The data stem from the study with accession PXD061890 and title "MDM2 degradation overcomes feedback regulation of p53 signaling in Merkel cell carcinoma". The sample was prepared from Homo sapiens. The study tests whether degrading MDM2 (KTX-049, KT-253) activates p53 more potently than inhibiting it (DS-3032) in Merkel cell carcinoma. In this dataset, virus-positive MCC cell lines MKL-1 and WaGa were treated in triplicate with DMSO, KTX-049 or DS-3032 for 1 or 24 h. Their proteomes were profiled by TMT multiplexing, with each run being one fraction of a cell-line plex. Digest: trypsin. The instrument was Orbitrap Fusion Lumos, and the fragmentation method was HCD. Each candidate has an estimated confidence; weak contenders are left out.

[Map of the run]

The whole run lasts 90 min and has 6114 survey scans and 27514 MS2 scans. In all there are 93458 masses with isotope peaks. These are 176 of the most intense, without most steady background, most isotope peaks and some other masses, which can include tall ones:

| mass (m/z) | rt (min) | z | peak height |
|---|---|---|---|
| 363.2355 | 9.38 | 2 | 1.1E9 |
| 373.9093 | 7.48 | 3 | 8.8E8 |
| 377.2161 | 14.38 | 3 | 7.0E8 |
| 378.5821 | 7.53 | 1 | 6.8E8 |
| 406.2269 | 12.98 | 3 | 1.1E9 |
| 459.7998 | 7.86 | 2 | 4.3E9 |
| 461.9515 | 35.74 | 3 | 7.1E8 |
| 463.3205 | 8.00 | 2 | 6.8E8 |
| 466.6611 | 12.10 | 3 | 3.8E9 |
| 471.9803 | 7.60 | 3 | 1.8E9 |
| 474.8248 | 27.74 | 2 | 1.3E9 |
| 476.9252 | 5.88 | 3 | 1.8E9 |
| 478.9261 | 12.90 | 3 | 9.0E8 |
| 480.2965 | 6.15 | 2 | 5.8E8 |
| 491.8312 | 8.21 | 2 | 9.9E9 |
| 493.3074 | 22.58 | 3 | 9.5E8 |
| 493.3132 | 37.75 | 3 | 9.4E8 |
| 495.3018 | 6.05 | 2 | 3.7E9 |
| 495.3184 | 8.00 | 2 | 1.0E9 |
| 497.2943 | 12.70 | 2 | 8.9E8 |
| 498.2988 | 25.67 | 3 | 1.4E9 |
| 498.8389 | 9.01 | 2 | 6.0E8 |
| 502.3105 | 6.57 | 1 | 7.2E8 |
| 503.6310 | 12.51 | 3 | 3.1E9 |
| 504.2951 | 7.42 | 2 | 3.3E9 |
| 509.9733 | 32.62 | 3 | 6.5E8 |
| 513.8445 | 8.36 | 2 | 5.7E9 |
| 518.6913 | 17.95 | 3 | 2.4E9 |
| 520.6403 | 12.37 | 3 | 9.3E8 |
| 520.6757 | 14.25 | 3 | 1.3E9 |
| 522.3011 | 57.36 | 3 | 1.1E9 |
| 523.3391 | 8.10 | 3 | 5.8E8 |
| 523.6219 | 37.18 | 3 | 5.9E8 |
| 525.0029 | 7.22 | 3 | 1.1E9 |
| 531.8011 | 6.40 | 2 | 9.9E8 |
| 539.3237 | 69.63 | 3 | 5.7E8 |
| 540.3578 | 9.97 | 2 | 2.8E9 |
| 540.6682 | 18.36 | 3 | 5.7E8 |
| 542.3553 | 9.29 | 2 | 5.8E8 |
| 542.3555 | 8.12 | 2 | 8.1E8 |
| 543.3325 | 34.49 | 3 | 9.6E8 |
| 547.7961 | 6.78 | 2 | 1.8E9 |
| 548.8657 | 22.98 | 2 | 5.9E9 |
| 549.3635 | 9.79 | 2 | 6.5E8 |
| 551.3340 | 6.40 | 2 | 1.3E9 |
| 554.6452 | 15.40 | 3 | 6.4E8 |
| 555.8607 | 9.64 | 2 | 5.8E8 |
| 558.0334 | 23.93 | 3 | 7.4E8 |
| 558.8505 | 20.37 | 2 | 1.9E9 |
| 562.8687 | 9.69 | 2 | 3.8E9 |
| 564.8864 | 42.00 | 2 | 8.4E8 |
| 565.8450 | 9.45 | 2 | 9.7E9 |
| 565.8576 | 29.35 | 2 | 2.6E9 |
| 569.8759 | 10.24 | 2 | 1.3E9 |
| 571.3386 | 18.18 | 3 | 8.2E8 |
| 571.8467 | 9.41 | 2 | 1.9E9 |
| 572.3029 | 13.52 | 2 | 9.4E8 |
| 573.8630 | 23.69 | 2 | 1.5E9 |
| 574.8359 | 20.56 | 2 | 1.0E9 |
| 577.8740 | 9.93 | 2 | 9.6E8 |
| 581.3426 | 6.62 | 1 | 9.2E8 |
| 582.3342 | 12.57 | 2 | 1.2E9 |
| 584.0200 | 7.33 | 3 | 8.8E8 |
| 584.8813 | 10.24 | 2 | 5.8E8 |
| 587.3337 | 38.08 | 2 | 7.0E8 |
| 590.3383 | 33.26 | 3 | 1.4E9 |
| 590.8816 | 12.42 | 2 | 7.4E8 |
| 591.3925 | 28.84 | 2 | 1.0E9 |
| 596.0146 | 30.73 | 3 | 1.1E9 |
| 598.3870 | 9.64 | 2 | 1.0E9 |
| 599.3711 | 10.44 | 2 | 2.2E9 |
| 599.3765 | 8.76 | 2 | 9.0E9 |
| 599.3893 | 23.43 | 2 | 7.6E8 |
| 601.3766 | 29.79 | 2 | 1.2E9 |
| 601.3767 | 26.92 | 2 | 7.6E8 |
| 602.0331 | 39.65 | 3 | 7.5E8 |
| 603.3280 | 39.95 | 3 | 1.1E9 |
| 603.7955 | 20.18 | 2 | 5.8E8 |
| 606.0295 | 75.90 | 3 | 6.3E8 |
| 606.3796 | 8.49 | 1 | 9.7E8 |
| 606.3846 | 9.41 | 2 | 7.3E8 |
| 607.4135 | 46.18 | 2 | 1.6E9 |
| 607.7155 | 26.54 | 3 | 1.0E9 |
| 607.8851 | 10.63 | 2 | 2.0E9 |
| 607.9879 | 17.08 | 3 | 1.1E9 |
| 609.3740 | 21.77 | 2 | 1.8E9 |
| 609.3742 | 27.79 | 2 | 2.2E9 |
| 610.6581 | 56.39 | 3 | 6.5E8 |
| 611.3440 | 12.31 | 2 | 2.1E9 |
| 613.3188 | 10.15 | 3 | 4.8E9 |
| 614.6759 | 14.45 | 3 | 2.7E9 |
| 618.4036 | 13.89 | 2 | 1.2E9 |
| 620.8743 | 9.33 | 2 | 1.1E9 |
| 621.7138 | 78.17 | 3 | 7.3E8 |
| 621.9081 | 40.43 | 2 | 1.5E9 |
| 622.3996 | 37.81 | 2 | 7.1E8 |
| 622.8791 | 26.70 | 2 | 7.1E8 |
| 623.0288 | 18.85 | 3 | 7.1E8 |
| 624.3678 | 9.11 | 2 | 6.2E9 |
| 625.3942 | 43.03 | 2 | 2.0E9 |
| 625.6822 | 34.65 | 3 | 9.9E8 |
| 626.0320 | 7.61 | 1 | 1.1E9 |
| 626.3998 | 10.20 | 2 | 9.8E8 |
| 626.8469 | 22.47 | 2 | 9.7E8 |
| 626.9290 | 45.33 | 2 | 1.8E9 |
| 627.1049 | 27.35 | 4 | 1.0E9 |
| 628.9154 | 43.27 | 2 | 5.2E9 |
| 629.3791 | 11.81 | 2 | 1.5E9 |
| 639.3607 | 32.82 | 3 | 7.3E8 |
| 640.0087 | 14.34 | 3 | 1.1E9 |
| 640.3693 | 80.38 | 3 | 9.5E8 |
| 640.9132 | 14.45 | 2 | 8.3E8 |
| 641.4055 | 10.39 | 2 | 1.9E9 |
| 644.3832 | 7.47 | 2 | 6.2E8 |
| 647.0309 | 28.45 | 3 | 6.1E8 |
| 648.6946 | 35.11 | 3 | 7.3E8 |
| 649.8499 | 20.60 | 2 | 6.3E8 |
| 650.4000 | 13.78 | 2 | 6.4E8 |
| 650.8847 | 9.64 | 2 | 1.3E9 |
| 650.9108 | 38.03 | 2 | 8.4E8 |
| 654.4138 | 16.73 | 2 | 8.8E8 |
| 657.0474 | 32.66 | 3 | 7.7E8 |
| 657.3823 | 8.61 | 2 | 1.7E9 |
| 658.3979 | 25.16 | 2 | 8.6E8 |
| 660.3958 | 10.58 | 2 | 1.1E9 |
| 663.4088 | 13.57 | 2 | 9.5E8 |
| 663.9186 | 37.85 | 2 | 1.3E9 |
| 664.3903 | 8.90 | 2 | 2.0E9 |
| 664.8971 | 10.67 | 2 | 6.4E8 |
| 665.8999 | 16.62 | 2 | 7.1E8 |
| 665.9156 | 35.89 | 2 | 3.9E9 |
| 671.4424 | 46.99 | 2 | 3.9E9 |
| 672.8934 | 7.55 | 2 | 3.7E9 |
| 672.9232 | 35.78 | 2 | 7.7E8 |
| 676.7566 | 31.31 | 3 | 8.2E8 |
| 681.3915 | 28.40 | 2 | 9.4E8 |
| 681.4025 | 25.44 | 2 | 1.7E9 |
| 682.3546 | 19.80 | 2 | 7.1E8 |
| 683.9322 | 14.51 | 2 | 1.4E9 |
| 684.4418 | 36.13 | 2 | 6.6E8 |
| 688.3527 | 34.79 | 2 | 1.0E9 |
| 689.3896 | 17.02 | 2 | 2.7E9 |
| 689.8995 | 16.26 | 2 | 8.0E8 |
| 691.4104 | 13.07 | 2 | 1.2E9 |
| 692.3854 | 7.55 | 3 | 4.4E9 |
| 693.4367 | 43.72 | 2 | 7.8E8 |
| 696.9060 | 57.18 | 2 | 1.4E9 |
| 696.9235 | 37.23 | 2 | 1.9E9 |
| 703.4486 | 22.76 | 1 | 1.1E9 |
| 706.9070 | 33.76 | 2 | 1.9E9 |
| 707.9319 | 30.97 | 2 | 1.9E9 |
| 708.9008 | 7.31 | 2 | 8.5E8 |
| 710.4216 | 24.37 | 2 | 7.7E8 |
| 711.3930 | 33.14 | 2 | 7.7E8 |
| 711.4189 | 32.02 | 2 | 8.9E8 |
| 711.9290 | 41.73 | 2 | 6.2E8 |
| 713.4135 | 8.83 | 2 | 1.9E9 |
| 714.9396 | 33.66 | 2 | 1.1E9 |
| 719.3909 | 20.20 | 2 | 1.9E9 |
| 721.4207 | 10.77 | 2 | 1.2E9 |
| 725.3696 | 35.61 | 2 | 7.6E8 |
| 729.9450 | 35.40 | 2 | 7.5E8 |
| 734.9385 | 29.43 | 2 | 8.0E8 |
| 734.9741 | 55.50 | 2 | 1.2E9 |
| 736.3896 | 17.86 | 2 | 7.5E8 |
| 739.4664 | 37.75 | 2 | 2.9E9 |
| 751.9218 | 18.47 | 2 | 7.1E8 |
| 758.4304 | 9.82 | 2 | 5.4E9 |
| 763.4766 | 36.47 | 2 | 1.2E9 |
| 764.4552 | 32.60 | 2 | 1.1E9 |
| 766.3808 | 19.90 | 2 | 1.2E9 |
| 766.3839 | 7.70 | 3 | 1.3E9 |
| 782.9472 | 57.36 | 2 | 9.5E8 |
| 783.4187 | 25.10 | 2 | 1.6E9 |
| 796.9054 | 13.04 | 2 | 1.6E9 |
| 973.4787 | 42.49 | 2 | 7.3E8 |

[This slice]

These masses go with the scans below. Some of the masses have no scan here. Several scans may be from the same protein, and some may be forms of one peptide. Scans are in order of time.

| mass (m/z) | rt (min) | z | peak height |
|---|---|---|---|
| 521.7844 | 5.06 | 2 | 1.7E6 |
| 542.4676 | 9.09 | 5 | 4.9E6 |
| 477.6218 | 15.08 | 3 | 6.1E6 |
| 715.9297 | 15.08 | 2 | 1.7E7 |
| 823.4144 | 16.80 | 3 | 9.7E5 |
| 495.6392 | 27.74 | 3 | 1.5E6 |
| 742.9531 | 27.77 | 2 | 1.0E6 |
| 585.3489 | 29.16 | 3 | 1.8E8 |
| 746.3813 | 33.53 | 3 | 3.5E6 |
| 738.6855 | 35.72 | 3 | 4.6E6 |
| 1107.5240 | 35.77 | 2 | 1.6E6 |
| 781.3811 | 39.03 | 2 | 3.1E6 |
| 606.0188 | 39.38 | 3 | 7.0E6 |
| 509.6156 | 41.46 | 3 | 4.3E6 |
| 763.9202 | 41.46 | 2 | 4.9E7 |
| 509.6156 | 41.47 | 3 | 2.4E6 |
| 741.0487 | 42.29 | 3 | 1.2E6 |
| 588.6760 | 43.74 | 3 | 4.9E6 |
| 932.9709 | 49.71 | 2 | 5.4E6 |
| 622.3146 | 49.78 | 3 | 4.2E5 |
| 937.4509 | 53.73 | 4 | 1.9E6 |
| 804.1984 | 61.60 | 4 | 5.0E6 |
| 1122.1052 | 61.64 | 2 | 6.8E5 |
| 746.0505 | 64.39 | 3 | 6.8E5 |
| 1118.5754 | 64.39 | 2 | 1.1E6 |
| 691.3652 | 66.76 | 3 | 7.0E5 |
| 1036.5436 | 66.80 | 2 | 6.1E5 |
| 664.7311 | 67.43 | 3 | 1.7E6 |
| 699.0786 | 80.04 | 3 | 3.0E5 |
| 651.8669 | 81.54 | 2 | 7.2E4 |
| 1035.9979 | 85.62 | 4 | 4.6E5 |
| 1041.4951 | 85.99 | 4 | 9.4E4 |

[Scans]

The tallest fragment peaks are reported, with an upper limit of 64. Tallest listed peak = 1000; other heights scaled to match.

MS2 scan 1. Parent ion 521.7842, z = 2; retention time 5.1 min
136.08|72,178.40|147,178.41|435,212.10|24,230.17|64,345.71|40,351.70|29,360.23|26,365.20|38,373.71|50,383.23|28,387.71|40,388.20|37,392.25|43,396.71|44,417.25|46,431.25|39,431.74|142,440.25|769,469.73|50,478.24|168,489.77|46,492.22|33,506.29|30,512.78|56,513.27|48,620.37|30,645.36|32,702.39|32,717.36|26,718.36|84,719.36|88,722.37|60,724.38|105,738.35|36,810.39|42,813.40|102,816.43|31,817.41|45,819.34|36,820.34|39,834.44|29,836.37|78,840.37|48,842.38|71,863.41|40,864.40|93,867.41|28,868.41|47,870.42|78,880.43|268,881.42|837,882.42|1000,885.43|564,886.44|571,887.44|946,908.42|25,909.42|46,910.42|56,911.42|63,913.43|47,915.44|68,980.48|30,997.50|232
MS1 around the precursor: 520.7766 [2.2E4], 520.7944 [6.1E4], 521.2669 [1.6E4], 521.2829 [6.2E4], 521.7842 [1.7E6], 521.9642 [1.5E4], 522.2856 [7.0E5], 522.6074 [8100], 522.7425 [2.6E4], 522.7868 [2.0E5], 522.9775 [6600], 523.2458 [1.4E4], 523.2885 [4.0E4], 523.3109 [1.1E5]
Shortlist: unknown

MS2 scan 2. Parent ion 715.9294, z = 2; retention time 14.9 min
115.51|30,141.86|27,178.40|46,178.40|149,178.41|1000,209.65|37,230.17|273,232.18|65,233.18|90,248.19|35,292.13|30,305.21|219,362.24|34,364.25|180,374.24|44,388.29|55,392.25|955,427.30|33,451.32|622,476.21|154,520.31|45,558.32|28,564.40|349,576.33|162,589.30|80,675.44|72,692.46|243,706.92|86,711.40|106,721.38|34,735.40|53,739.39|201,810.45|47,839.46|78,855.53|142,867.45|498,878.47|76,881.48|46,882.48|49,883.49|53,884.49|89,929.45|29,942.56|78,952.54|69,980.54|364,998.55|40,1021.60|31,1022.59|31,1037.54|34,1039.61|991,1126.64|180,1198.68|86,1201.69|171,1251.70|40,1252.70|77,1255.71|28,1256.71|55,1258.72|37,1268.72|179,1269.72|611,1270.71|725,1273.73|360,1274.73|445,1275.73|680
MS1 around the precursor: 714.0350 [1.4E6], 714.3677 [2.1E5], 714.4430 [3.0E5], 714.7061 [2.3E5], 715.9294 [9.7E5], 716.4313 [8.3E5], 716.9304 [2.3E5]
Shortlist:
1. [TMTpro]-SPSYQIK[TMTpro]: firm
Peak labels:
m/z 292.13: internal YQ
m/z 305.21: cleaved tag
m/z 364.25: a1
m/z 392.25: b1
m/z 451.32: y1
m/z 476.21: internal PSYQ
m/z 520.31: y6++
m/z 558.32: b3-H2O
m/z 564.40: y2
m/z 576.33: b3
m/z 589.30: internal PSYQI
m/z 675.44: y3-NH3
m/z 692.46: y3
m/z 706.92: prec-H2O++
m/z 711.40: a4
m/z 721.38: b4-H2O
m/z 739.39: b4
m/z 839.46: a5
m/z 855.53: y4
m/z 867.45: b5
m/z 942.56: y5
m/z 952.54: a6
m/z 980.54: b6
m/z 1021.60: y6-H2O
m/z 1022.59: y6-NH3
m/z 1039.61: y6

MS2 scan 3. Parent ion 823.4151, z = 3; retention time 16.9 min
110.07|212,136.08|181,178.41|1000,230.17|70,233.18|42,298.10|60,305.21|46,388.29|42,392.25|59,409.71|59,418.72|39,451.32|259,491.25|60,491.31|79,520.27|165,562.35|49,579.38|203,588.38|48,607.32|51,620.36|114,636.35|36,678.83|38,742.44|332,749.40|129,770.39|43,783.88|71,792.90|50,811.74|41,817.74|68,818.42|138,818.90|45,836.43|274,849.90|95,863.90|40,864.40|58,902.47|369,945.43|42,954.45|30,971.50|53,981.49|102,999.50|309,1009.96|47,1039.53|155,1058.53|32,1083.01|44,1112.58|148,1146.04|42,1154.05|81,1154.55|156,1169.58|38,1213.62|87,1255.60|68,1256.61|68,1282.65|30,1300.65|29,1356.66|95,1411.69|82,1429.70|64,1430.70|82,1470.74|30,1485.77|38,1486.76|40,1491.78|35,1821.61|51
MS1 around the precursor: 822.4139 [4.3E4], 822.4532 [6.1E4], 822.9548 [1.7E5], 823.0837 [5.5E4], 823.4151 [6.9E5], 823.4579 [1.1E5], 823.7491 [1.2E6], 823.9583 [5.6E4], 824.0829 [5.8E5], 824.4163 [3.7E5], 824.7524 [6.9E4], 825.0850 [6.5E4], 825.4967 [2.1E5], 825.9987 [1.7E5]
Shortlist:
1. [TMTpro]-SVEESYITSEHC[Carbamidomethyl]YQK[TMTpro]: firm
Peak labels:
m/z 110.07: immonium H
m/z 136.08: immonium Y
m/z 298.10: internal HC[Carbamidomethyl]
m/z 305.21: cleaved tag
m/z 392.25: b1
m/z 451.32: y1
m/z 491.31: b2
m/z 520.27: y5++
m/z 562.35: y2-NH3
m/z 579.38: y2
m/z 620.36: b3
m/z 678.83: y8++
m/z 742.44: y3
m/z 749.40: b4
m/z 783.88: b11++
m/z 817.74: prec-NH3+++
m/z 818.42: b5-H2O
m/z 836.43: b5
m/z 863.90: b12++
m/z 864.40: b12++ 13C
m/z 902.47: y4
m/z 945.43: b13++
m/z 971.50: a6
m/z 981.49: b6-H2O
m/z 999.50: b6
m/z 1039.53: y5
m/z 1112.58: b7
m/z 1213.62: b8
m/z 1255.60: y7
m/z 1256.61: y7 13C
m/z 1282.65: b9-H2O
m/z 1300.65: b9
m/z 1356.66: y8
m/z 1411.69: b10-H2O
m/z 1429.70: b10
m/z 1430.70: b10 13C

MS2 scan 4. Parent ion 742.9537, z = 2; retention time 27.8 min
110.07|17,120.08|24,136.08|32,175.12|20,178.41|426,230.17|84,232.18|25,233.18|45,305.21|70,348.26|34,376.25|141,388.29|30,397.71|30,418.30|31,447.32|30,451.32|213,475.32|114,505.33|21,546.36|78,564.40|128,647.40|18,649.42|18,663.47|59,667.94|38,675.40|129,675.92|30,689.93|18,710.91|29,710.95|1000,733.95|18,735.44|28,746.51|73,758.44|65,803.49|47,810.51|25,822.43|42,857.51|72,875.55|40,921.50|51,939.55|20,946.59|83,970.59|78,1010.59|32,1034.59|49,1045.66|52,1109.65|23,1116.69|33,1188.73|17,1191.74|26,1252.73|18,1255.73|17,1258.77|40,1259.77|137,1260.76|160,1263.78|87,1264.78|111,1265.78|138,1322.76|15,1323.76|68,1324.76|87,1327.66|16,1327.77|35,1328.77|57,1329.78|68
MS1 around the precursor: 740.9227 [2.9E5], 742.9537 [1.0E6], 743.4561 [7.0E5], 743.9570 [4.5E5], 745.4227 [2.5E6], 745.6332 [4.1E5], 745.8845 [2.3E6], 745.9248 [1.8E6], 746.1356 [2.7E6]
Shortlist:
1. [TMTpro]-AVAEM[Oxidation]VLK[TMTpro]: firm
Peak labels:
m/z 305.21: cleaved tag
m/z 348.26: a1
m/z 376.25: b1
m/z 447.32: a2
m/z 451.32: y1
m/z 475.32: b2
m/z 546.36: b3
m/z 564.40: y2
m/z 647.40: a4
m/z 663.47: y3
m/z 675.40: b4
m/z 710.95: prec-CH4SO++
m/z 733.95: prec-H2O++
m/z 746.51: y4-CH4SO
m/z 758.44: b5-CH4SO
m/z 810.51: y4
m/z 822.43: b5
m/z 857.51: b6-CH4SO
m/z 875.55: y5-CH4SO
m/z 921.50: b6
m/z 939.55: y5
m/z 946.59: y6-CH4SO
m/z 970.59: b7-CH4SO
m/z 1010.59: y6
m/z 1034.59: b7
m/z 1045.66: y7-CH4SO
m/z 1109.65: y7

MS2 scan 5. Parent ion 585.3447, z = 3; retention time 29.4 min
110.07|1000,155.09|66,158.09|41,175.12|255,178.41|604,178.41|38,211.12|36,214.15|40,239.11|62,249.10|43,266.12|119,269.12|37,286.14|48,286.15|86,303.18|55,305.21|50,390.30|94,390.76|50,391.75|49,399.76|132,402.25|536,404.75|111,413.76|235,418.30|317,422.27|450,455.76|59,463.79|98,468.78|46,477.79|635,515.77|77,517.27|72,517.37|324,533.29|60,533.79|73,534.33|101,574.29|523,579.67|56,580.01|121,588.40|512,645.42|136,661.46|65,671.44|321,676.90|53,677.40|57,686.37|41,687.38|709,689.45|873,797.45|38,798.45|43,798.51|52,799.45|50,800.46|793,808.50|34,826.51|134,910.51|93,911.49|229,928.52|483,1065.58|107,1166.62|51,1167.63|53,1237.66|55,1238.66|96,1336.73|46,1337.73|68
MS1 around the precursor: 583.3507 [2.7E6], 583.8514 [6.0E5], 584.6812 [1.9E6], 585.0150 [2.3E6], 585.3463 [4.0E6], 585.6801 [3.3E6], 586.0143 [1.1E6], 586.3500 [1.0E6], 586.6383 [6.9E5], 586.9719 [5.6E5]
Shortlist:
1. [TMTpro]-IVATHQLLGDVQR: firm
Peak labels:
m/z 110.07: immonium H
m/z 158.09: y1-NH3
m/z 175.12: y1
m/z 211.12: internal TH-CO
m/z 239.11: internal TH
m/z 266.12: internal HQ
m/z 286.14: internal LGD
m/z 286.15: y2-NH3
m/z 303.18: y2
m/z 305.21: cleaved tag
m/z 390.30: a1
m/z 402.25: y3
m/z 404.75: b5-H2O++
m/z 413.76: b5++
m/z 418.30: b1
m/z 455.76: y8-H2O++
m/z 468.78: b6-H2O++
m/z 477.79: b6++
m/z 517.27: y4
m/z 517.37: b2
m/z 533.29: y9++
m/z 533.79: y9++ 13C
m/z 534.33: b7++
m/z 574.29: y5
m/z 579.67: prec-NH3+++
m/z 588.40: b3
m/z 661.46: a4
m/z 671.44: b4-H2O
m/z 676.90: b10++
m/z 677.40: b10++ 13C
m/z 687.38: y6
m/z 689.45: b4
m/z 798.51: a5
m/z 800.46: y7
m/z 808.50: b5-H2O
m/z 826.51: b5
m/z 910.51: y8-H2O
m/z 911.49: y8-NH3
m/z 928.52: y8
m/z 1065.58: y9
m/z 1166.62: y10
m/z 1167.63: y10 13C
m/z 1237.66: y11
m/z 1336.73: y12
m/z 1337.73: y12 13C

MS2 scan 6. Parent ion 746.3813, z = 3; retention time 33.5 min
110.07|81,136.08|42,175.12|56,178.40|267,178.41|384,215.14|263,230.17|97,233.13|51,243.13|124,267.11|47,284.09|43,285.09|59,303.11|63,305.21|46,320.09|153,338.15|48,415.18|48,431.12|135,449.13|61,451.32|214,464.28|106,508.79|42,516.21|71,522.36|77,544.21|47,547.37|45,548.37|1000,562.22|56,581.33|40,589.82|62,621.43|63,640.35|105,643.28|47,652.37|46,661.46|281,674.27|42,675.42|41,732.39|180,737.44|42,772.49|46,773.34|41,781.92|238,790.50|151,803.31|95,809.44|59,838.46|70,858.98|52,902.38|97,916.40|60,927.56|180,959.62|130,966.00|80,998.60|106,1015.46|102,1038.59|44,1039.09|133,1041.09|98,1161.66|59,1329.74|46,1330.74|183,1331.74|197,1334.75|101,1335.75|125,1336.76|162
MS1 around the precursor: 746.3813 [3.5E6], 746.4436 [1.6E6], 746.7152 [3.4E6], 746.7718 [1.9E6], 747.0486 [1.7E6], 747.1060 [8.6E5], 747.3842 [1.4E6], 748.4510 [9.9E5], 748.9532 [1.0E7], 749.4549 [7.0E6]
Shortlist:
1. IEGDM[Oxidation]IVC[Carbamidomethyl]AAYAHELPK[TMTpro]: firm
Peak labels:
m/z 110.07: immonium H
m/z 136.08: immonium Y
m/z 215.14: a2
m/z 243.13: b2
m/z 267.11: internal HE
m/z 303.11: internal C[Carbamidomethyl]AA
m/z 305.21: cleaved tag
m/z 320.09: internal GDM[Oxidation]
m/z 338.15: internal AHE
m/z 415.18: b4
m/z 449.13: internal EGDM[Oxidation]
m/z 451.32: y1
m/z 464.28: y5++
m/z 544.21: b5-H2O
m/z 548.37: y2
m/z 562.22: b5
m/z 581.33: y7++
m/z 652.37: y9++
m/z 661.46: y3
m/z 732.39: y10++
m/z 772.49: y4-H2O
m/z 781.92: y11++
m/z 790.50: y4
m/z 838.46: y12++
m/z 916.40: b8-H2O
m/z 927.56: y5
m/z 998.60: y6
m/z 1161.66: y7

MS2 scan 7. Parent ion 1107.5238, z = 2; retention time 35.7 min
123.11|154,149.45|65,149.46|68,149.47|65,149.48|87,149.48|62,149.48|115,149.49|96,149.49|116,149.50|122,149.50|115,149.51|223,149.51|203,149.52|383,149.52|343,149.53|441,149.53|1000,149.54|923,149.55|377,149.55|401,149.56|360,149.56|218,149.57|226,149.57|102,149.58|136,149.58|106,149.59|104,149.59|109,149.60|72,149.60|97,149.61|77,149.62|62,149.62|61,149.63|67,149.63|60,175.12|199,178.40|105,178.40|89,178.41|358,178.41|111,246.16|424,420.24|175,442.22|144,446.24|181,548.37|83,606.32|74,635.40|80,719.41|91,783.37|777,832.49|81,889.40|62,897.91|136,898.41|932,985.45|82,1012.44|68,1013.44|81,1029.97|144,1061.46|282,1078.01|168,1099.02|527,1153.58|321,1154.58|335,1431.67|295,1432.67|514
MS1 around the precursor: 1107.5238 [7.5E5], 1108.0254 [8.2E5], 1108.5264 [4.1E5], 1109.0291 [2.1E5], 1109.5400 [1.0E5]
Shortlist:
1. [TMTpro]-DWILPSDYDHAEAEAR, carrying a sodium ion in place of a proton (+21.982 Da) at an undetermined site: good
Peak labels:
m/z 175.12: y1
m/z 246.16: y2
m/z 420.24: b1
m/z 446.24: y4
m/z 606.32: b2
m/z 719.41: b3
m/z 783.37: y7
m/z 832.49: b4
m/z 897.91: y15++
m/z 898.41: y8
m/z 1061.46: y9
m/z 1099.02: prec-NH3++
m/z 1153.58: b7
m/z 1154.58: b7 13C
m/z 1431.67: b9

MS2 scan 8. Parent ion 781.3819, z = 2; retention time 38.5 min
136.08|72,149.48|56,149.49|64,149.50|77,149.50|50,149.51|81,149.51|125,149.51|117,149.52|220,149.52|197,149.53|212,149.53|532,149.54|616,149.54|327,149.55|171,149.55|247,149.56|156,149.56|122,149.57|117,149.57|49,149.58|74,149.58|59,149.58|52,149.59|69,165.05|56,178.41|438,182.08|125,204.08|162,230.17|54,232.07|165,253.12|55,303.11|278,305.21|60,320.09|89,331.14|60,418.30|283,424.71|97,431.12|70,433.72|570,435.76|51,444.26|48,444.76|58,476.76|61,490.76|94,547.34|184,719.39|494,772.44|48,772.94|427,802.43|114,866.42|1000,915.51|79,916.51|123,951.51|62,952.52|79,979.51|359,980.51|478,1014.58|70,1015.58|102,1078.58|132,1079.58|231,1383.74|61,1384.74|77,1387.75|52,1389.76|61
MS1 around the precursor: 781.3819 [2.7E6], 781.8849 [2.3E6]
Shortlist:
1. [TMTpro]-IEGDM[Oxidation]IVC[Carbamidomethyl]AAY: firm
Peak labels:
m/z 136.08: immonium Y
m/z 182.08: y1
m/z 253.12: y2
m/z 303.11: internal C[Carbamidomethyl]AA
m/z 305.21: cleaved tag
m/z 320.09: internal GDM[Oxidation]
m/z 331.14: internal VC[Carbamidomethyl]A
m/z 418.30: b1
m/z 547.34: b2
m/z 719.39: b4
m/z 802.43: b5-CH4SO
m/z 866.42: b5
m/z 915.51: b6-CH4SO
m/z 951.51: a6
m/z 979.51: b6
m/z 1014.58: b7-CH4SO
m/z 1078.58: b7

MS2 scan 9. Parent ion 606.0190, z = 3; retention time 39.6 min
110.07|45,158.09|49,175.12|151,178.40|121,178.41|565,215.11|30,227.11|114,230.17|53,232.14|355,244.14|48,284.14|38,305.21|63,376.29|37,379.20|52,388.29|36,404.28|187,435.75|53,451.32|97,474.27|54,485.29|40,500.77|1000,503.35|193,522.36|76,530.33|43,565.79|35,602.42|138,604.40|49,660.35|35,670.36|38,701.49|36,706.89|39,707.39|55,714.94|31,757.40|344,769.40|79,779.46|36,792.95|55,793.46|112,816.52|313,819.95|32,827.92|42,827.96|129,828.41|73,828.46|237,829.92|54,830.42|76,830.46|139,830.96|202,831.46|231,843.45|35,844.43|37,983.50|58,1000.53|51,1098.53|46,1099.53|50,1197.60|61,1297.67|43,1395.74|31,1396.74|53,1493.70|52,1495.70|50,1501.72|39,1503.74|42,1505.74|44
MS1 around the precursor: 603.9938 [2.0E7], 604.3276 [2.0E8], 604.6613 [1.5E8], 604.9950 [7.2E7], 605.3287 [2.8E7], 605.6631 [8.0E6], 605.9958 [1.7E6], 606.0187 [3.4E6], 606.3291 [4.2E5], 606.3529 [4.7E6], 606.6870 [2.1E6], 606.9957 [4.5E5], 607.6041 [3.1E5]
Shortlist:
1. [TMTpro]-VVVVDSRPWLEGR: firm
Peak labels:
m/z 158.09: y1-NH3
m/z 175.12: y1
m/z 215.11: y2-NH3
m/z 232.14: y2
m/z 244.14: internal SR
m/z 284.14: internal PW
m/z 305.21: cleaved tag
m/z 376.29: a1
m/z 379.20: y6++
m/z 404.28: b1
m/z 474.27: y4
m/z 500.77: y8++
m/z 503.35: b2
m/z 530.33: b7++
m/z 602.42: b3
m/z 660.35: y5
m/z 701.49: b4
m/z 706.89: y12++
m/z 707.39: y12++ 13C
m/z 757.40: y6
m/z 792.95: b11++
m/z 816.52: b5
m/z 983.50: y8-NH3
m/z 1000.53: y8
m/z 1098.53: y9-NH3
m/z 1099.53: y9-NH3 13C
m/z 1197.60: y10-NH3
m/z 1395.74: y12-NH3

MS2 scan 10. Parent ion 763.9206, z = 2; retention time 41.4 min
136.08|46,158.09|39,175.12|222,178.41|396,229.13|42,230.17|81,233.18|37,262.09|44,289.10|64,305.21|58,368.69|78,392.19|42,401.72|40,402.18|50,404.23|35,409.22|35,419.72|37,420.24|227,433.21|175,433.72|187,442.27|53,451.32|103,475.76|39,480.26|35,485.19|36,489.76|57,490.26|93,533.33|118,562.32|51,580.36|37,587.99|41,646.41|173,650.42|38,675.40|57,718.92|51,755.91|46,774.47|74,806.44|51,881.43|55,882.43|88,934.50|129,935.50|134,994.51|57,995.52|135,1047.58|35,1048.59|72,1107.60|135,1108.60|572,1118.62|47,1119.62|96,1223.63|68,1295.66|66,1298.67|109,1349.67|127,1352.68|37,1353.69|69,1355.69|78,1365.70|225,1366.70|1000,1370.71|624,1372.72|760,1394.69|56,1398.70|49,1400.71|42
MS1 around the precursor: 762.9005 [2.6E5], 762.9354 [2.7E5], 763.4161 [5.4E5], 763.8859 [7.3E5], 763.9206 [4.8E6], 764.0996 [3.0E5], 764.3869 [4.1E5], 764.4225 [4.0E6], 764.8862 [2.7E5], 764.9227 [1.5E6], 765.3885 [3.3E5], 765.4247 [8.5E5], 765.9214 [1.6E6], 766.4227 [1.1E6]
Shortlist:
1. [TMTpro]-DIIC[Carbamidomethyl]QIAYAR: firm
Peak labels:
m/z 136.08: immonium Y
m/z 158.09: y1-NH3
m/z 175.12: y1
m/z 229.13: y2-NH3
m/z 305.21: cleaved tag
m/z 392.19: y3-NH3
m/z 409.22: y3
m/z 420.24: b1
m/z 480.26: y4
m/z 533.33: b2
m/z 646.41: b3
m/z 806.44: b4
m/z 881.43: y7
m/z 934.50: b5
m/z 935.50: b5 13C
m/z 994.51: y8
m/z 1047.58: b6
m/z 1107.60: y9
m/z 1118.62: b7

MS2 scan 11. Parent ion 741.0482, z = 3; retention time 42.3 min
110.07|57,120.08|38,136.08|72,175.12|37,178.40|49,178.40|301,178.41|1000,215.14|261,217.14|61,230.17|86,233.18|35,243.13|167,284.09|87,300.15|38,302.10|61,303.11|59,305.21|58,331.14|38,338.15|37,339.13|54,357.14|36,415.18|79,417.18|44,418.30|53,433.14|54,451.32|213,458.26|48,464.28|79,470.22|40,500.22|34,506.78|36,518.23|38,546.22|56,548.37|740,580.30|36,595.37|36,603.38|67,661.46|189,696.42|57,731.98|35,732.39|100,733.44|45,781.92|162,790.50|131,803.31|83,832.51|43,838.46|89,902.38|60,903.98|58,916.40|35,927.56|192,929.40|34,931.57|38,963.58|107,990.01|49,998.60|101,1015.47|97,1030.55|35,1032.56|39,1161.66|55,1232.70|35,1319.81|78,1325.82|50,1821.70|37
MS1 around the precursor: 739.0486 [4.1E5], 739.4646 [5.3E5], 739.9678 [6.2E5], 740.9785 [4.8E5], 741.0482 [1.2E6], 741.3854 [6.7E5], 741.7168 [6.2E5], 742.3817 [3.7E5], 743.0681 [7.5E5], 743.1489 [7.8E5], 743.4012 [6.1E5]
Relative to scan 6, this peptide measures about 16.00 Da lighter. The peaks in common include scan 6's y4, y5, y5++, y6, y7, y10++, y11++ and y12++. Shifted by that mass: scan 6's b5 to 546.22.
Shortlist:
1. IEGDMIVC[Carbamidomethyl]AAYAHELPK[TMTpro]: firm
Peak labels:
m/z 110.07: immonium H
m/z 136.08: immonium Y
m/z 215.14: a2
m/z 243.13: b2
m/z 284.09: internal EGD-H2O
m/z 300.15: b3
m/z 302.10: internal EGD
m/z 303.11: internal C[Carbamidomethyl]AA
m/z 305.21: cleaved tag
m/z 331.14: internal VC[Carbamidomethyl]A
m/z 338.15: internal AHE
m/z 415.18: b4
m/z 417.18: internal GDMI
m/z 433.14: internal EGDM
m/z 451.32: y1
m/z 464.28: y5++
m/z 518.23: a5
m/z 546.22: b5
m/z 548.37: y2
m/z 661.46: y3
m/z 732.39: y10++
m/z 781.92: y11++
m/z 790.50: y4
m/z 838.46: y12++
m/z 903.98: y13++
m/z 927.56: y5
m/z 990.01: y15++
m/z 998.60: y6
m/z 1161.66: y7
m/z 1232.70: y8

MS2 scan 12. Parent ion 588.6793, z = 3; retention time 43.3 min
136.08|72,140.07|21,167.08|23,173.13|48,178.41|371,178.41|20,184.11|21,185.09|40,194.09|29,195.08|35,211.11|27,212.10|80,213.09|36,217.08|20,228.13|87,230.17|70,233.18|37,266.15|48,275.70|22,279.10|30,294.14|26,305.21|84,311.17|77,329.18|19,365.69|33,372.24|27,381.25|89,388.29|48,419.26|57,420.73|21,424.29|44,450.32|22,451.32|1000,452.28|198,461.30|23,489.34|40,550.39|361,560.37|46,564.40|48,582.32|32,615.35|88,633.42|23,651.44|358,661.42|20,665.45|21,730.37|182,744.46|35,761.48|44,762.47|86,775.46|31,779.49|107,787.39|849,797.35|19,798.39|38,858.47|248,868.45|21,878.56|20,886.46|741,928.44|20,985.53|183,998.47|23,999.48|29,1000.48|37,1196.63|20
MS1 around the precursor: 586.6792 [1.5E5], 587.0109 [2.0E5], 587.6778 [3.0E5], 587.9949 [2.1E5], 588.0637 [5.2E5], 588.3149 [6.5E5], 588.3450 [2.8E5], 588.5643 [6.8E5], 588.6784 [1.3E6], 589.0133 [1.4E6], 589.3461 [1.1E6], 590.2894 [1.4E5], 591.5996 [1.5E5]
Shortlist:
1. [TMTpro]-FYDGVVQTVK[TMTpro]: firm
Peak labels:
m/z 136.08: immonium Y
m/z 228.13: internal VQ
m/z 275.70: y2++
m/z 279.10: internal YD
m/z 305.21: cleaved tag
m/z 311.17: internal VQT-H2O
m/z 329.18: internal VQT
m/z 381.25: y4-H2O++
m/z 424.29: a1
m/z 451.32: y1
m/z 452.28: b1
m/z 550.39: y2
m/z 615.35: b2
m/z 633.42: y3-H2O
m/z 651.44: y3
m/z 730.37: b3
m/z 761.48: y4-H2O
m/z 762.47: y4-NH3
m/z 779.49: y4
m/z 787.39: b4
m/z 858.47: a5
m/z 868.45: b5-H2O
m/z 878.56: y5
m/z 886.46: b5
m/z 985.53: b6
m/z 1196.63: b8-H2O

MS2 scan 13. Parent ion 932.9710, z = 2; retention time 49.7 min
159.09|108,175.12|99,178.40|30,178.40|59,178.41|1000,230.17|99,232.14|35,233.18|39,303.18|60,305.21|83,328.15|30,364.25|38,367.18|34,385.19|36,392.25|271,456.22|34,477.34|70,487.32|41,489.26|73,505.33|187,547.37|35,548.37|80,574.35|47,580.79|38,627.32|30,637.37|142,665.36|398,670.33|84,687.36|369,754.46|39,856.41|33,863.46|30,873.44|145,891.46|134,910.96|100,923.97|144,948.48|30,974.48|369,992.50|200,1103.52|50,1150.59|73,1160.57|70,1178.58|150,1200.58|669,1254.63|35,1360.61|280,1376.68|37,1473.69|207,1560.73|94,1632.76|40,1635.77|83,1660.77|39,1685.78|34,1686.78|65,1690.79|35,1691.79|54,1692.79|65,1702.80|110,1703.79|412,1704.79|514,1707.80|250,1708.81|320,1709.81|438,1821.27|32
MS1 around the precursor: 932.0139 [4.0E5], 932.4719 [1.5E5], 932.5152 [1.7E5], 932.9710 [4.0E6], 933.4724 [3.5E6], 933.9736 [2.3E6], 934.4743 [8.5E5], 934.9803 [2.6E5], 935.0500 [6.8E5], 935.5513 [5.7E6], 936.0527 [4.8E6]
Shortlist:
1. [TMTpro]-SLC[Carbamidomethyl]PETWPTWAGR: firm
Peak labels:
m/z 159.09: immonium W
m/z 175.12: y1
m/z 232.14: y2
m/z 303.18: y3
m/z 305.21: cleaved tag
m/z 328.15: internal PET
m/z 364.25: a1
m/z 367.18: internal TWP-H2O
m/z 385.19: internal TWP
m/z 392.25: b1
m/z 456.22: internal PTWA
m/z 477.34: a2
m/z 487.32: b2-H2O
m/z 489.26: y4
m/z 505.33: b2
m/z 637.37: a3
m/z 665.36: b3
m/z 670.33: y6-NH3
m/z 687.36: y6
m/z 856.41: y7-NH3
m/z 863.46: a5
m/z 873.44: y7
m/z 891.46: b5
m/z 923.97: prec-H2O++
m/z 974.48: y8
m/z 992.50: b6
m/z 1103.52: y9
m/z 1150.59: a7
m/z 1160.57: b7-H2O
m/z 1178.58: b7
m/z 1200.58: y10
m/z 1360.61: y11
m/z 1376.68: b9
m/z 1473.69: y12

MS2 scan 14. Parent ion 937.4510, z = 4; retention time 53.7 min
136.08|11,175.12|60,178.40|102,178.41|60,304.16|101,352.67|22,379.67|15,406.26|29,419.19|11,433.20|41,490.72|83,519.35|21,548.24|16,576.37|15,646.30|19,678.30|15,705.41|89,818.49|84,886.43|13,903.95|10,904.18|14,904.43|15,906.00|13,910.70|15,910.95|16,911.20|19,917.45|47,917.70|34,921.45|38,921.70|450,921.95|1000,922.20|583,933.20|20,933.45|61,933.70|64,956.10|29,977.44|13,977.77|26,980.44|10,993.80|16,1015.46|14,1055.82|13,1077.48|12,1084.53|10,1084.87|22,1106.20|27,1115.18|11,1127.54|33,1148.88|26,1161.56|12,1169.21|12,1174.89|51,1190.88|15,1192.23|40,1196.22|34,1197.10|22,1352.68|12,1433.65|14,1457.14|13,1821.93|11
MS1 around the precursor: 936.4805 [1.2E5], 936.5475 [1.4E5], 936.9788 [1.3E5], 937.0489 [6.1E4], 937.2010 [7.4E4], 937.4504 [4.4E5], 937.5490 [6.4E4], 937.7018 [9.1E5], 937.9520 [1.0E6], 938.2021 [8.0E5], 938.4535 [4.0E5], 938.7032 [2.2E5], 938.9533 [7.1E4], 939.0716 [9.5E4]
Shortlist:
1. [TMTpro]-TLGEIPTYGLAGNREEQEELM[Oxidation]DFERDEER: good
Peak labels:
m/z 136.08: immonium Y
m/z 175.12: y1
m/z 304.16: y2
m/z 352.67: y5++
m/z 406.26: b1
m/z 433.20: y3
m/z 490.72: y7++
m/z 519.35: b2
m/z 548.24: y4
m/z 576.37: b3
m/z 646.30: y10-CH4SO++
m/z 678.30: y10++
m/z 705.41: b4
m/z 818.49: b5
m/z 921.45: prec-CH4SO++++
m/z 933.20: prec-NH3++++
m/z 933.45: prec-NH3++++ 13C
m/z 933.70: prec-NH3++++ 13C2
m/z 980.44: y7

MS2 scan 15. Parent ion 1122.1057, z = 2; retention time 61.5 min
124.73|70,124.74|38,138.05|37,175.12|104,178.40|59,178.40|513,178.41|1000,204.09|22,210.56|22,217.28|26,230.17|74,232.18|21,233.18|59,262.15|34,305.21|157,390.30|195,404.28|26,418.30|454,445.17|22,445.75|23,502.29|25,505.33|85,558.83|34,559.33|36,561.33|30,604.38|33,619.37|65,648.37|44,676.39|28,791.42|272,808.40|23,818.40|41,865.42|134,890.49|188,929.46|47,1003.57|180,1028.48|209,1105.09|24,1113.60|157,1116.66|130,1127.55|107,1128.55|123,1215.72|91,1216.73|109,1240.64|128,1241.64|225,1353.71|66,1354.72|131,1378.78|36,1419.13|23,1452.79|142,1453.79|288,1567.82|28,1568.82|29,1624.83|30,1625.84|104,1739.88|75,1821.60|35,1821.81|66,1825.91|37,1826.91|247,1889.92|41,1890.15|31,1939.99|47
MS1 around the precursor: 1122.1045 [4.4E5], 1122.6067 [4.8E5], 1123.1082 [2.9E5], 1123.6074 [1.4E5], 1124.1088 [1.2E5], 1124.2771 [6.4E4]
Shortlist:
1. [TMTpro]-ISNGDVILVYGC[Carbamidomethyl]SSLVSR: firm
Peak labels:
m/z 175.12: y1
m/z 262.15: y2
m/z 305.21: cleaved tag
m/z 390.30: a1
m/z 418.30: b1
m/z 505.33: b2
m/z 561.33: y5
m/z 619.37: b3
m/z 648.37: y6
m/z 676.39: b4
m/z 791.42: b5
m/z 808.40: y7
m/z 865.42: y8
m/z 890.49: b6
m/z 1003.57: b7
m/z 1028.48: y9
m/z 1113.60: prec-NH3++
m/z 1116.66: b8
m/z 1127.55: y10
m/z 1128.55: y10 13C
m/z 1215.72: b9
m/z 1216.73: b9 13C
m/z 1240.64: y11
m/z 1353.71: y12
m/z 1378.78: b10
m/z 1452.79: y13
m/z 1567.82: y14
m/z 1568.82: y14 13C
m/z 1624.83: y15
m/z 1825.91: y17

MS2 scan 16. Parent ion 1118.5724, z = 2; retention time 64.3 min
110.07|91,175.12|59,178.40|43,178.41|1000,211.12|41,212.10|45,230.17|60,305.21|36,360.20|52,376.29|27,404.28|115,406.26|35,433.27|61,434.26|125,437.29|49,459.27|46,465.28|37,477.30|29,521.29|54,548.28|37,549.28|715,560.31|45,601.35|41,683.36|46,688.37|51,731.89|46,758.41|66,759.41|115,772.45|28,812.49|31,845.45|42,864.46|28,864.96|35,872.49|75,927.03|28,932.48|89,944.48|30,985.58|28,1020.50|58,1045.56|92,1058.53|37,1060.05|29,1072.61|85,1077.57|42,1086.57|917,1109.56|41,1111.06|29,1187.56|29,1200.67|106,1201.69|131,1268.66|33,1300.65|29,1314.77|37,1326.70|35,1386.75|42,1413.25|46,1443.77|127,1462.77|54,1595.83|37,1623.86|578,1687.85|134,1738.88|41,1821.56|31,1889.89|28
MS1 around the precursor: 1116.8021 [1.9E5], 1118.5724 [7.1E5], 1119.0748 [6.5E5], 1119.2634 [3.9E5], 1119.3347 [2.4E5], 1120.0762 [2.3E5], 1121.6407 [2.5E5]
Shortlist:
1. [TMTpro]-EDPM[Oxidation]GWQSLLAQTVANR: firm
Peak labels:
m/z 175.12: y1
m/z 305.21: cleaved tag
m/z 360.20: y3
m/z 406.26: a1
m/z 434.26: b1
m/z 459.27: y4
m/z 521.29: a2
m/z 549.28: b2
m/z 560.31: y5
m/z 688.37: y6
m/z 759.41: y7
m/z 872.49: y8
m/z 985.58: y9
m/z 1072.61: y10
m/z 1086.57: prec-CH4SO++
m/z 1109.56: prec-H2O++
m/z 1187.56: b8-CH4SO
m/z 1200.67: y11
m/z 1300.65: b9-CH4SO
m/z 1386.75: y12
m/z 1443.77: y13
m/z 1623.86: y15-CH4SO
m/z 1687.85: y15
m/z 1738.88: y16-CH4SO

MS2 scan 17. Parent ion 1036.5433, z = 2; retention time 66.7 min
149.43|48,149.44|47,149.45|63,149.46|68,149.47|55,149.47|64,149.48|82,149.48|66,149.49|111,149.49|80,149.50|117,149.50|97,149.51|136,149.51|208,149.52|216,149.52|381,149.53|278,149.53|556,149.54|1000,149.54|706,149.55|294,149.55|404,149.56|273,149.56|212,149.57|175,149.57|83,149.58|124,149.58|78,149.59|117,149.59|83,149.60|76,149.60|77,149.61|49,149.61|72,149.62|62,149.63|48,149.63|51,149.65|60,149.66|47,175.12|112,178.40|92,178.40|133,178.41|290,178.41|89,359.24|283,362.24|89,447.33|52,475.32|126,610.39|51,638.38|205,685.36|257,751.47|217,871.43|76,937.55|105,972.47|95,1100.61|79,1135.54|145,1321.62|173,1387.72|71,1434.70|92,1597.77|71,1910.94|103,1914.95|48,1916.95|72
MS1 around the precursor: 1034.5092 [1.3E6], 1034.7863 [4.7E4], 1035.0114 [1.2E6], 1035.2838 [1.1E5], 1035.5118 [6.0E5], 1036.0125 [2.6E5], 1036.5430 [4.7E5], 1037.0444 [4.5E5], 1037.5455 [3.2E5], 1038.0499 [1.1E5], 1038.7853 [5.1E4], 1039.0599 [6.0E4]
Shortlist:
1. [TMTpro]-GLYLWYTGEPNDALR: firm
Peak labels:
m/z 175.12: y1
m/z 359.24: y3
m/z 362.24: b1
m/z 447.33: a2
m/z 475.32: b2
m/z 610.39: a3
m/z 638.38: b3
m/z 685.36: y6
m/z 751.47: b4
m/z 871.43: y8
m/z 937.55: b5
m/z 972.47: y9
m/z 1100.61: b6
m/z 1135.54: y10
m/z 1321.62: y11
m/z 1387.72: b9
m/z 1434.70: y12
m/z 1597.77: y13

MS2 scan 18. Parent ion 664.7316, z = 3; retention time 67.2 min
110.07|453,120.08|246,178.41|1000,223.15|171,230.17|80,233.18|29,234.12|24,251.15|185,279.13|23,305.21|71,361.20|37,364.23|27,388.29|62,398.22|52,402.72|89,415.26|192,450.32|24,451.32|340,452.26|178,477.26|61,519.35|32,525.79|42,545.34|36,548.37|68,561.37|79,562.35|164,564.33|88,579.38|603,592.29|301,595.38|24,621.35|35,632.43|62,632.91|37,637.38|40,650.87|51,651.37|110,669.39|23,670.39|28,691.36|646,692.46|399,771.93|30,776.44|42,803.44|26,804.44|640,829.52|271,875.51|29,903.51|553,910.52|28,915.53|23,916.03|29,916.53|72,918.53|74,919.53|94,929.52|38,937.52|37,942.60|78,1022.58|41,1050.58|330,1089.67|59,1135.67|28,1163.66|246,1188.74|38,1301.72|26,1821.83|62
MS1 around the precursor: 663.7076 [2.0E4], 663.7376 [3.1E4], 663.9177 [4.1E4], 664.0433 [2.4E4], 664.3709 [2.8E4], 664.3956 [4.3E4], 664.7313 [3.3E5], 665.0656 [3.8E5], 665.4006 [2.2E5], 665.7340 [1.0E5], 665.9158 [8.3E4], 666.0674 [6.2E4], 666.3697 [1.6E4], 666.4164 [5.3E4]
Shortlist:
1. [TMTpro]-GDDVIVFLHIQK[TMTpro]: firm
Peak labels:
m/z 110.07: immonium H
m/z 120.08: immonium F
m/z 223.15: internal LH-CO
m/z 251.15: internal LH
m/z 305.21: cleaved tag
m/z 364.23: internal LHI
m/z 398.22: internal FLH
m/z 415.26: y4++
m/z 451.32: y1
m/z 477.26: b2
m/z 545.34: y6++
m/z 561.37: y2-H2O
m/z 562.35: y2-NH3
m/z 579.38: y2
m/z 592.29: b3
m/z 650.87: b9++
m/z 691.36: b4
m/z 692.46: y3
m/z 776.44: a5
m/z 804.44: b5
m/z 829.52: y4
m/z 875.51: a6
m/z 903.51: b6
m/z 942.60: y5
m/z 1022.58: a7
m/z 1050.58: b7
m/z 1089.67: y6
m/z 1135.67: a8
m/z 1163.66: b8
m/z 1188.74: y7

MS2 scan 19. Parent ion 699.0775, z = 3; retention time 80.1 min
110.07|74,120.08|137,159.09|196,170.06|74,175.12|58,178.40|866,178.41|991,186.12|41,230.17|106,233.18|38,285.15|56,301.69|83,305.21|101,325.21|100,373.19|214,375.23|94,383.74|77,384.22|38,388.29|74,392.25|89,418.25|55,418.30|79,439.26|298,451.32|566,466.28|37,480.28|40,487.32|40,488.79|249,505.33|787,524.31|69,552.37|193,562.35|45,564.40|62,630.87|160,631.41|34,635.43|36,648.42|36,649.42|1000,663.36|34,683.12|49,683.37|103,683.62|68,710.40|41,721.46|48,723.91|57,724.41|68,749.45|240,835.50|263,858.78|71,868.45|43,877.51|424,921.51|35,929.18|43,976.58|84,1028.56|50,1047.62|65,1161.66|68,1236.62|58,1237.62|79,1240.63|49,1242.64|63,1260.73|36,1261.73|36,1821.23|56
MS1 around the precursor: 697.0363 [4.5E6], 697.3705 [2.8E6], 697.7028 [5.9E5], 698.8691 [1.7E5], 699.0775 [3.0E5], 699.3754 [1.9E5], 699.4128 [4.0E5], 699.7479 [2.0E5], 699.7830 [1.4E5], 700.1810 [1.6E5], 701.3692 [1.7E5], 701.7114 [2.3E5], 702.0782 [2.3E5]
Shortlist:
1. [TMTpro]-SLPFQVANVWPTK[TMTpro]: firm
Peak labels:
m/z 120.08: immonium F
m/z 159.09: immonium W
m/z 285.15: internal VAN
m/z 305.21: cleaved tag
m/z 325.21: y3++
m/z 373.19: internal PFQ
m/z 384.22: internal VANV
m/z 392.25: b1
m/z 418.25: y4++
m/z 451.32: y1
m/z 487.32: b2-H2O
m/z 505.33: b2
m/z 552.37: y2
m/z 631.41: y3-H2O
m/z 649.42: y3
m/z 721.46: a4
m/z 749.45: b4
m/z 835.50: y4
m/z 877.51: b5
m/z 976.58: b6
m/z 1047.62: b7
m/z 1161.66: b8
m/z 1260.73: b9
m/z 1261.73: b9 13C

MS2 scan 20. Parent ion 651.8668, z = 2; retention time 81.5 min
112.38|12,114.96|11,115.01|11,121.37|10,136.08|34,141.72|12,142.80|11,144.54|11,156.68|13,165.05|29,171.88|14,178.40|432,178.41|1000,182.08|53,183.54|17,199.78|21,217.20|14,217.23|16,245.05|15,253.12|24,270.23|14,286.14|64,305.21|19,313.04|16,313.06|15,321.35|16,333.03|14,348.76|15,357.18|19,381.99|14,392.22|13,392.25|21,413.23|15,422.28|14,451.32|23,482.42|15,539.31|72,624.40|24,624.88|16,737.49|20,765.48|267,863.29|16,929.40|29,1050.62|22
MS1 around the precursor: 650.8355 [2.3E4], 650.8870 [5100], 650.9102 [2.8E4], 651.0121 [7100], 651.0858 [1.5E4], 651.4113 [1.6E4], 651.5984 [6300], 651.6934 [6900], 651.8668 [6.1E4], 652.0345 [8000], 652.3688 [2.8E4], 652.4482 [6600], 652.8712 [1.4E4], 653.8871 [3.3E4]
Shortlist:
1. [TMTpro]-SFLLLGDAY: firm
Peak labels:
m/z 136.08: immonium Y
m/z 182.08: y1
m/z 253.12: y2
m/z 286.14: internal LGD
m/z 305.21: cleaved tag
m/z 357.18: internal LGDA
m/z 392.25: b1
m/z 539.31: b2
m/z 624.40: a3
m/z 737.49: a4
m/z 765.48: b4
m/z 1050.62: b7

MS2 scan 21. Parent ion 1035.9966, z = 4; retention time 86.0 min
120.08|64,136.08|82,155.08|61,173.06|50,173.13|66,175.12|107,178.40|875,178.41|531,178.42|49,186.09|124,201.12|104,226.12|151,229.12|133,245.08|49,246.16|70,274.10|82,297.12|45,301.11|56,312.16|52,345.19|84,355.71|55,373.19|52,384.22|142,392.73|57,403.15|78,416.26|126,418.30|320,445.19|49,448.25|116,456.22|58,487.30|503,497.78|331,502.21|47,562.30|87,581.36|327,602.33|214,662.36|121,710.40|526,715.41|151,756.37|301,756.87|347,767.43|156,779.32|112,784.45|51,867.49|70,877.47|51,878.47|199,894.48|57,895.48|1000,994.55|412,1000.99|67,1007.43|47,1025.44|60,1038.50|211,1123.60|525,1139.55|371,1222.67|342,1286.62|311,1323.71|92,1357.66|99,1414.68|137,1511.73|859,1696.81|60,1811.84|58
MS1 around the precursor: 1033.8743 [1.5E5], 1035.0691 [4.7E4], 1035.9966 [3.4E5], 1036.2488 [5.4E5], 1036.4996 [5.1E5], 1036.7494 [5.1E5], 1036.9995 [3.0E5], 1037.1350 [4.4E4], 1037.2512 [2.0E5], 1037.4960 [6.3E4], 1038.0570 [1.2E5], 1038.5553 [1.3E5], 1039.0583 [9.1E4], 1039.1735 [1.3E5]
Shortlist:
1. [TMTpro]-IYEGQVEVTGDEYNVESIDGQPGAFTC[Carbamidomethyl]YLDAGLAR: firm
Peak labels:
m/z 120.08: immonium F
m/z 136.08: immonium Y
m/z 155.08: internal PG
m/z 173.06: internal GD
m/z 173.13: internal VT-CO
m/z 175.12: y1
m/z 186.09: internal GQ
m/z 201.12: internal VT
m/z 226.12: internal QP
m/z 229.12: internal VE
m/z 245.08: internal DE
m/z 246.16: y2
m/z 274.10: internal TGD
m/z 301.11: internal DGQ
m/z 373.19: internal PGAF
m/z 403.15: internal TGDE
m/z 416.26: y4
m/z 418.30: b1
m/z 445.19: internal ESID
m/z 487.30: y5
m/z 581.36: b2
m/z 602.33: y6
m/z 710.40: b3
m/z 715.41: y7
m/z 756.37: y14++
m/z 756.87: y14++ 13C
m/z 767.43: b4
m/z 867.49: a5
m/z 877.47: b5-H2O
m/z 878.47: y8
m/z 895.48: b5
m/z 994.55: b6
m/z 1038.50: y9
m/z 1123.60: b7
m/z 1139.55: y10
m/z 1222.67: b8
m/z 1286.62: y11
m/z 1323.71: b9
m/z 1357.66: y12
m/z 1414.68: y13
m/z 1511.73: y14
m/z 1696.81: y16
m/z 1811.84: y17

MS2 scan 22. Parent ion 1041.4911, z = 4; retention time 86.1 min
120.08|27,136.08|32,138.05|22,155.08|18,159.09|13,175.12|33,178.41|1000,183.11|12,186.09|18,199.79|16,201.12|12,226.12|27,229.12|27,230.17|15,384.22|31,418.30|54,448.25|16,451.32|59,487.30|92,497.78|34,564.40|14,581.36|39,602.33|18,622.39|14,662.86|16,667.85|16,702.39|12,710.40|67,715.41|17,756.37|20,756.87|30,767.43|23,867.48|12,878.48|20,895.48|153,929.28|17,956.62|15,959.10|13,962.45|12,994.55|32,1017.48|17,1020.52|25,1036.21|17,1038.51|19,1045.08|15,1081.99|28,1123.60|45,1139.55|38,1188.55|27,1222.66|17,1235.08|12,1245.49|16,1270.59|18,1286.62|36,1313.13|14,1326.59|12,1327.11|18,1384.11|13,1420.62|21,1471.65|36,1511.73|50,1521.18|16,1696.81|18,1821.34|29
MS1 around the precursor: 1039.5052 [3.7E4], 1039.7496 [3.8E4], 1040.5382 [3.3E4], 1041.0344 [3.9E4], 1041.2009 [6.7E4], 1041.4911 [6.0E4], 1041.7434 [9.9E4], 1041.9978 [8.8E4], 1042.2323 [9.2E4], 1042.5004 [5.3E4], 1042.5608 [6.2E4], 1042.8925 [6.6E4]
Against scan 21, the neutral mass is about 21.98 Da heavier. Recurring here: that scan's y7, y8, y9, y10, y11, y14, y14++ and y16.
Shortlist:
1. [TMTpro]-IYEGQVEVTGDEYNVESIDGQPGAFTC[Carbamidomethyl]YLDAGLAR + a sodium ion in place of a proton (+21.982 Da) (site open): good
Peak labels:
m/z 120.08: immonium F
m/z 136.08: immonium Y
m/z 175.12: y1
m/z 226.12: internal PGA
m/z 418.30: b1
m/z 487.30: y5
m/z 581.36: b2
m/z 602.33: y6
m/z 710.40: b3
m/z 715.41: y7
m/z 756.37: y14++
m/z 756.87: y14++ 13C
m/z 767.43: b4
m/z 878.48: y8
m/z 895.48: b5
m/z 994.55: b6
m/z 1017.48: y19++
m/z 1038.51: y9
m/z 1081.99: y20++
m/z 1123.60: b7
m/z 1139.55: y10
m/z 1188.55: y22++
m/z 1222.66: b8
m/z 1286.62: y11
m/z 1420.62: y26++
m/z 1511.73: y14
m/z 1696.81: y16

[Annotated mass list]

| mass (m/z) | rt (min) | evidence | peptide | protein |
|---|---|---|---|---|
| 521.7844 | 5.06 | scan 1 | unlabelled | - |
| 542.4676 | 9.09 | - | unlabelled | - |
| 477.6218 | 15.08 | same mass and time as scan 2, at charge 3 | [TMTpro]-SPSYQIK[TMTpro] | ANAPC1 |
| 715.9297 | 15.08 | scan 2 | [TMTpro]-SPSYQIK[TMTpro] | ANAPC1 |
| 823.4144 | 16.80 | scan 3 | [TMTpro]-SVEESYITSEHC[Carbamidomethyl]YQK[TMTpro] | PHF20 |
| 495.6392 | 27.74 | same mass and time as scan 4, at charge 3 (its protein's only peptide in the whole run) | [TMTpro]-AVAEM[Oxidation]VLK[TMTpro] | FOXRED1 (rests on one peptide) |
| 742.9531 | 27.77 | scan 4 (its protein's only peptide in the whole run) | [TMTpro]-AVAEM[Oxidation]VLK[TMTpro] | FOXRED1 (rests on one peptide) |
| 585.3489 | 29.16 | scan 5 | [TMTpro]-IVATHQLLGDVQR | PHF20 |
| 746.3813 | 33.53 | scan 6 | IEGDM[Oxidation]IVC[Carbamidomethyl]AAYAHELPK[TMTpro] | RPL5 |
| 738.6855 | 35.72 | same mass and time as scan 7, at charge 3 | [TMTpro]-DWILPSDYDHAEAEAR with a sodium ion in place of a proton (+21.982 Da) (unlocalised) | CALU |
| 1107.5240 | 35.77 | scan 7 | [TMTpro]-DWILPSDYDHAEAEAR and a sodium ion in place of a proton (+21.982 Da), position not fixed by the fragments | CALU |
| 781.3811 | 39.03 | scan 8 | [TMTpro]-IEGDM[Oxidation]IVC[Carbamidomethyl]AAY | RPL5 |
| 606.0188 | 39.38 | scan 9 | [TMTpro]-VVVVDSRPWLEGR | EIF2B4 |
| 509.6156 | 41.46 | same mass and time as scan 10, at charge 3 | [TMTpro]-DIIC[Carbamidomethyl]QIAYAR | RPL5 |
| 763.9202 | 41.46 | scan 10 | [TMTpro]-DIIC[Carbamidomethyl]QIAYAR | RPL5 |
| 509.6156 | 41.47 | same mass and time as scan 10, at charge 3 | [TMTpro]-DIIC[Carbamidomethyl]QIAYAR | RPL5 |
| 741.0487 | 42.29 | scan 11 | IEGDMIVC[Carbamidomethyl]AAYAHELPK[TMTpro] | RPL5 |
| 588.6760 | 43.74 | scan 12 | [TMTpro]-FYDGVVQTVK[TMTpro] | PHF20 |
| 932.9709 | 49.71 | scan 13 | [TMTpro]-SLC[Carbamidomethyl]PETWPTWAGR | MYO1C |
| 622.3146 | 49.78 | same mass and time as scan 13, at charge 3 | [TMTpro]-SLC[Carbamidomethyl]PETWPTWAGR | MYO1C |
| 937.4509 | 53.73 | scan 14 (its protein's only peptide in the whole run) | [TMTpro]-TLGEIPTYGLAGNREEQEELM[Oxidation]DFERDEER | SART1 (rests on one peptide) |
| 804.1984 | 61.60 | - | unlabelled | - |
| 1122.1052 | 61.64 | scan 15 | [TMTpro]-ISNGDVILVYGC[Carbamidomethyl]SSLVSR | EIF2B4 |
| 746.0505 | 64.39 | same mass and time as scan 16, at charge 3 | [TMTpro]-EDPM[Oxidation]GWQSLLAQTVANR | ANAPC1 |
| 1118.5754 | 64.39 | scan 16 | [TMTpro]-EDPM[Oxidation]GWQSLLAQTVANR | ANAPC1 |
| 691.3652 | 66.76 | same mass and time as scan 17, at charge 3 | [TMTpro]-GLYLWYTGEPNDALR | TTC21B |
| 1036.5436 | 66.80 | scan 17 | [TMTpro]-GLYLWYTGEPNDALR | TTC21B |
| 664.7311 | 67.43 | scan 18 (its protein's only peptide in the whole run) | [TMTpro]-GDDVIVFLHIQK[TMTpro] | HS6ST1 (rests on one peptide) |
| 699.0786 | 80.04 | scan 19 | [TMTpro]-SLPFQVANVWPTK[TMTpro] | ANAPC1 |
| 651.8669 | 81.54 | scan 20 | [TMTpro]-SFLLLGDAY | TTC21B |
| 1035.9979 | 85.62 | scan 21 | [TMTpro]-IYEGQVEVTGDEYNVESIDGQPGAFTC[Carbamidomethyl]YLDAGLAR | RPL5 |
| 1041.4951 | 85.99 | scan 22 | [TMTpro]-IYEGQVEVTGDEYNVESIDGQPGAFTC[Carbamidomethyl]YLDAGLAR plus a sodium ion in place of a proton (+21.982 Da), site not determined | RPL5 |

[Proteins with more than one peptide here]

- Scans 2, 16 and 19: 3 peptides of Anaphase-promoting complex subunit 1 (ANAPC1, Q9H1A4). These scans cover residues 172-184, 1347-1353 and 1710-1726 of its 1944 residues.
- Scans 3, 5 and 12: 3 peptides of PHD finger protein 20 (PHF20, Q9BVI0). These scans cover residues 120-129, 739-751 and 829-843 of its 1012 residues.
- Scans 6, 8, 10, 11, 21 and 22: 4 peptides of Large ribosomal subunit protein uL18 (RPL5, P46777). These scans cover residues 59-85 and 118-152 of its 297 residues.
- Scans 9 and 15: 2 peptides of Translation initiation factor eIF2B subunit delta (EIF2B4, Q9UI10). These scans cover residues 327-344 and 358-370 of its 523 residues.
- Scans 17 and 20: 2 peptides of Tetratricopeptide repeat protein 21B (TTC21B, Q7Z4L5). These scans cover residues 724-732 and 1030-1044 of its 1316 residues.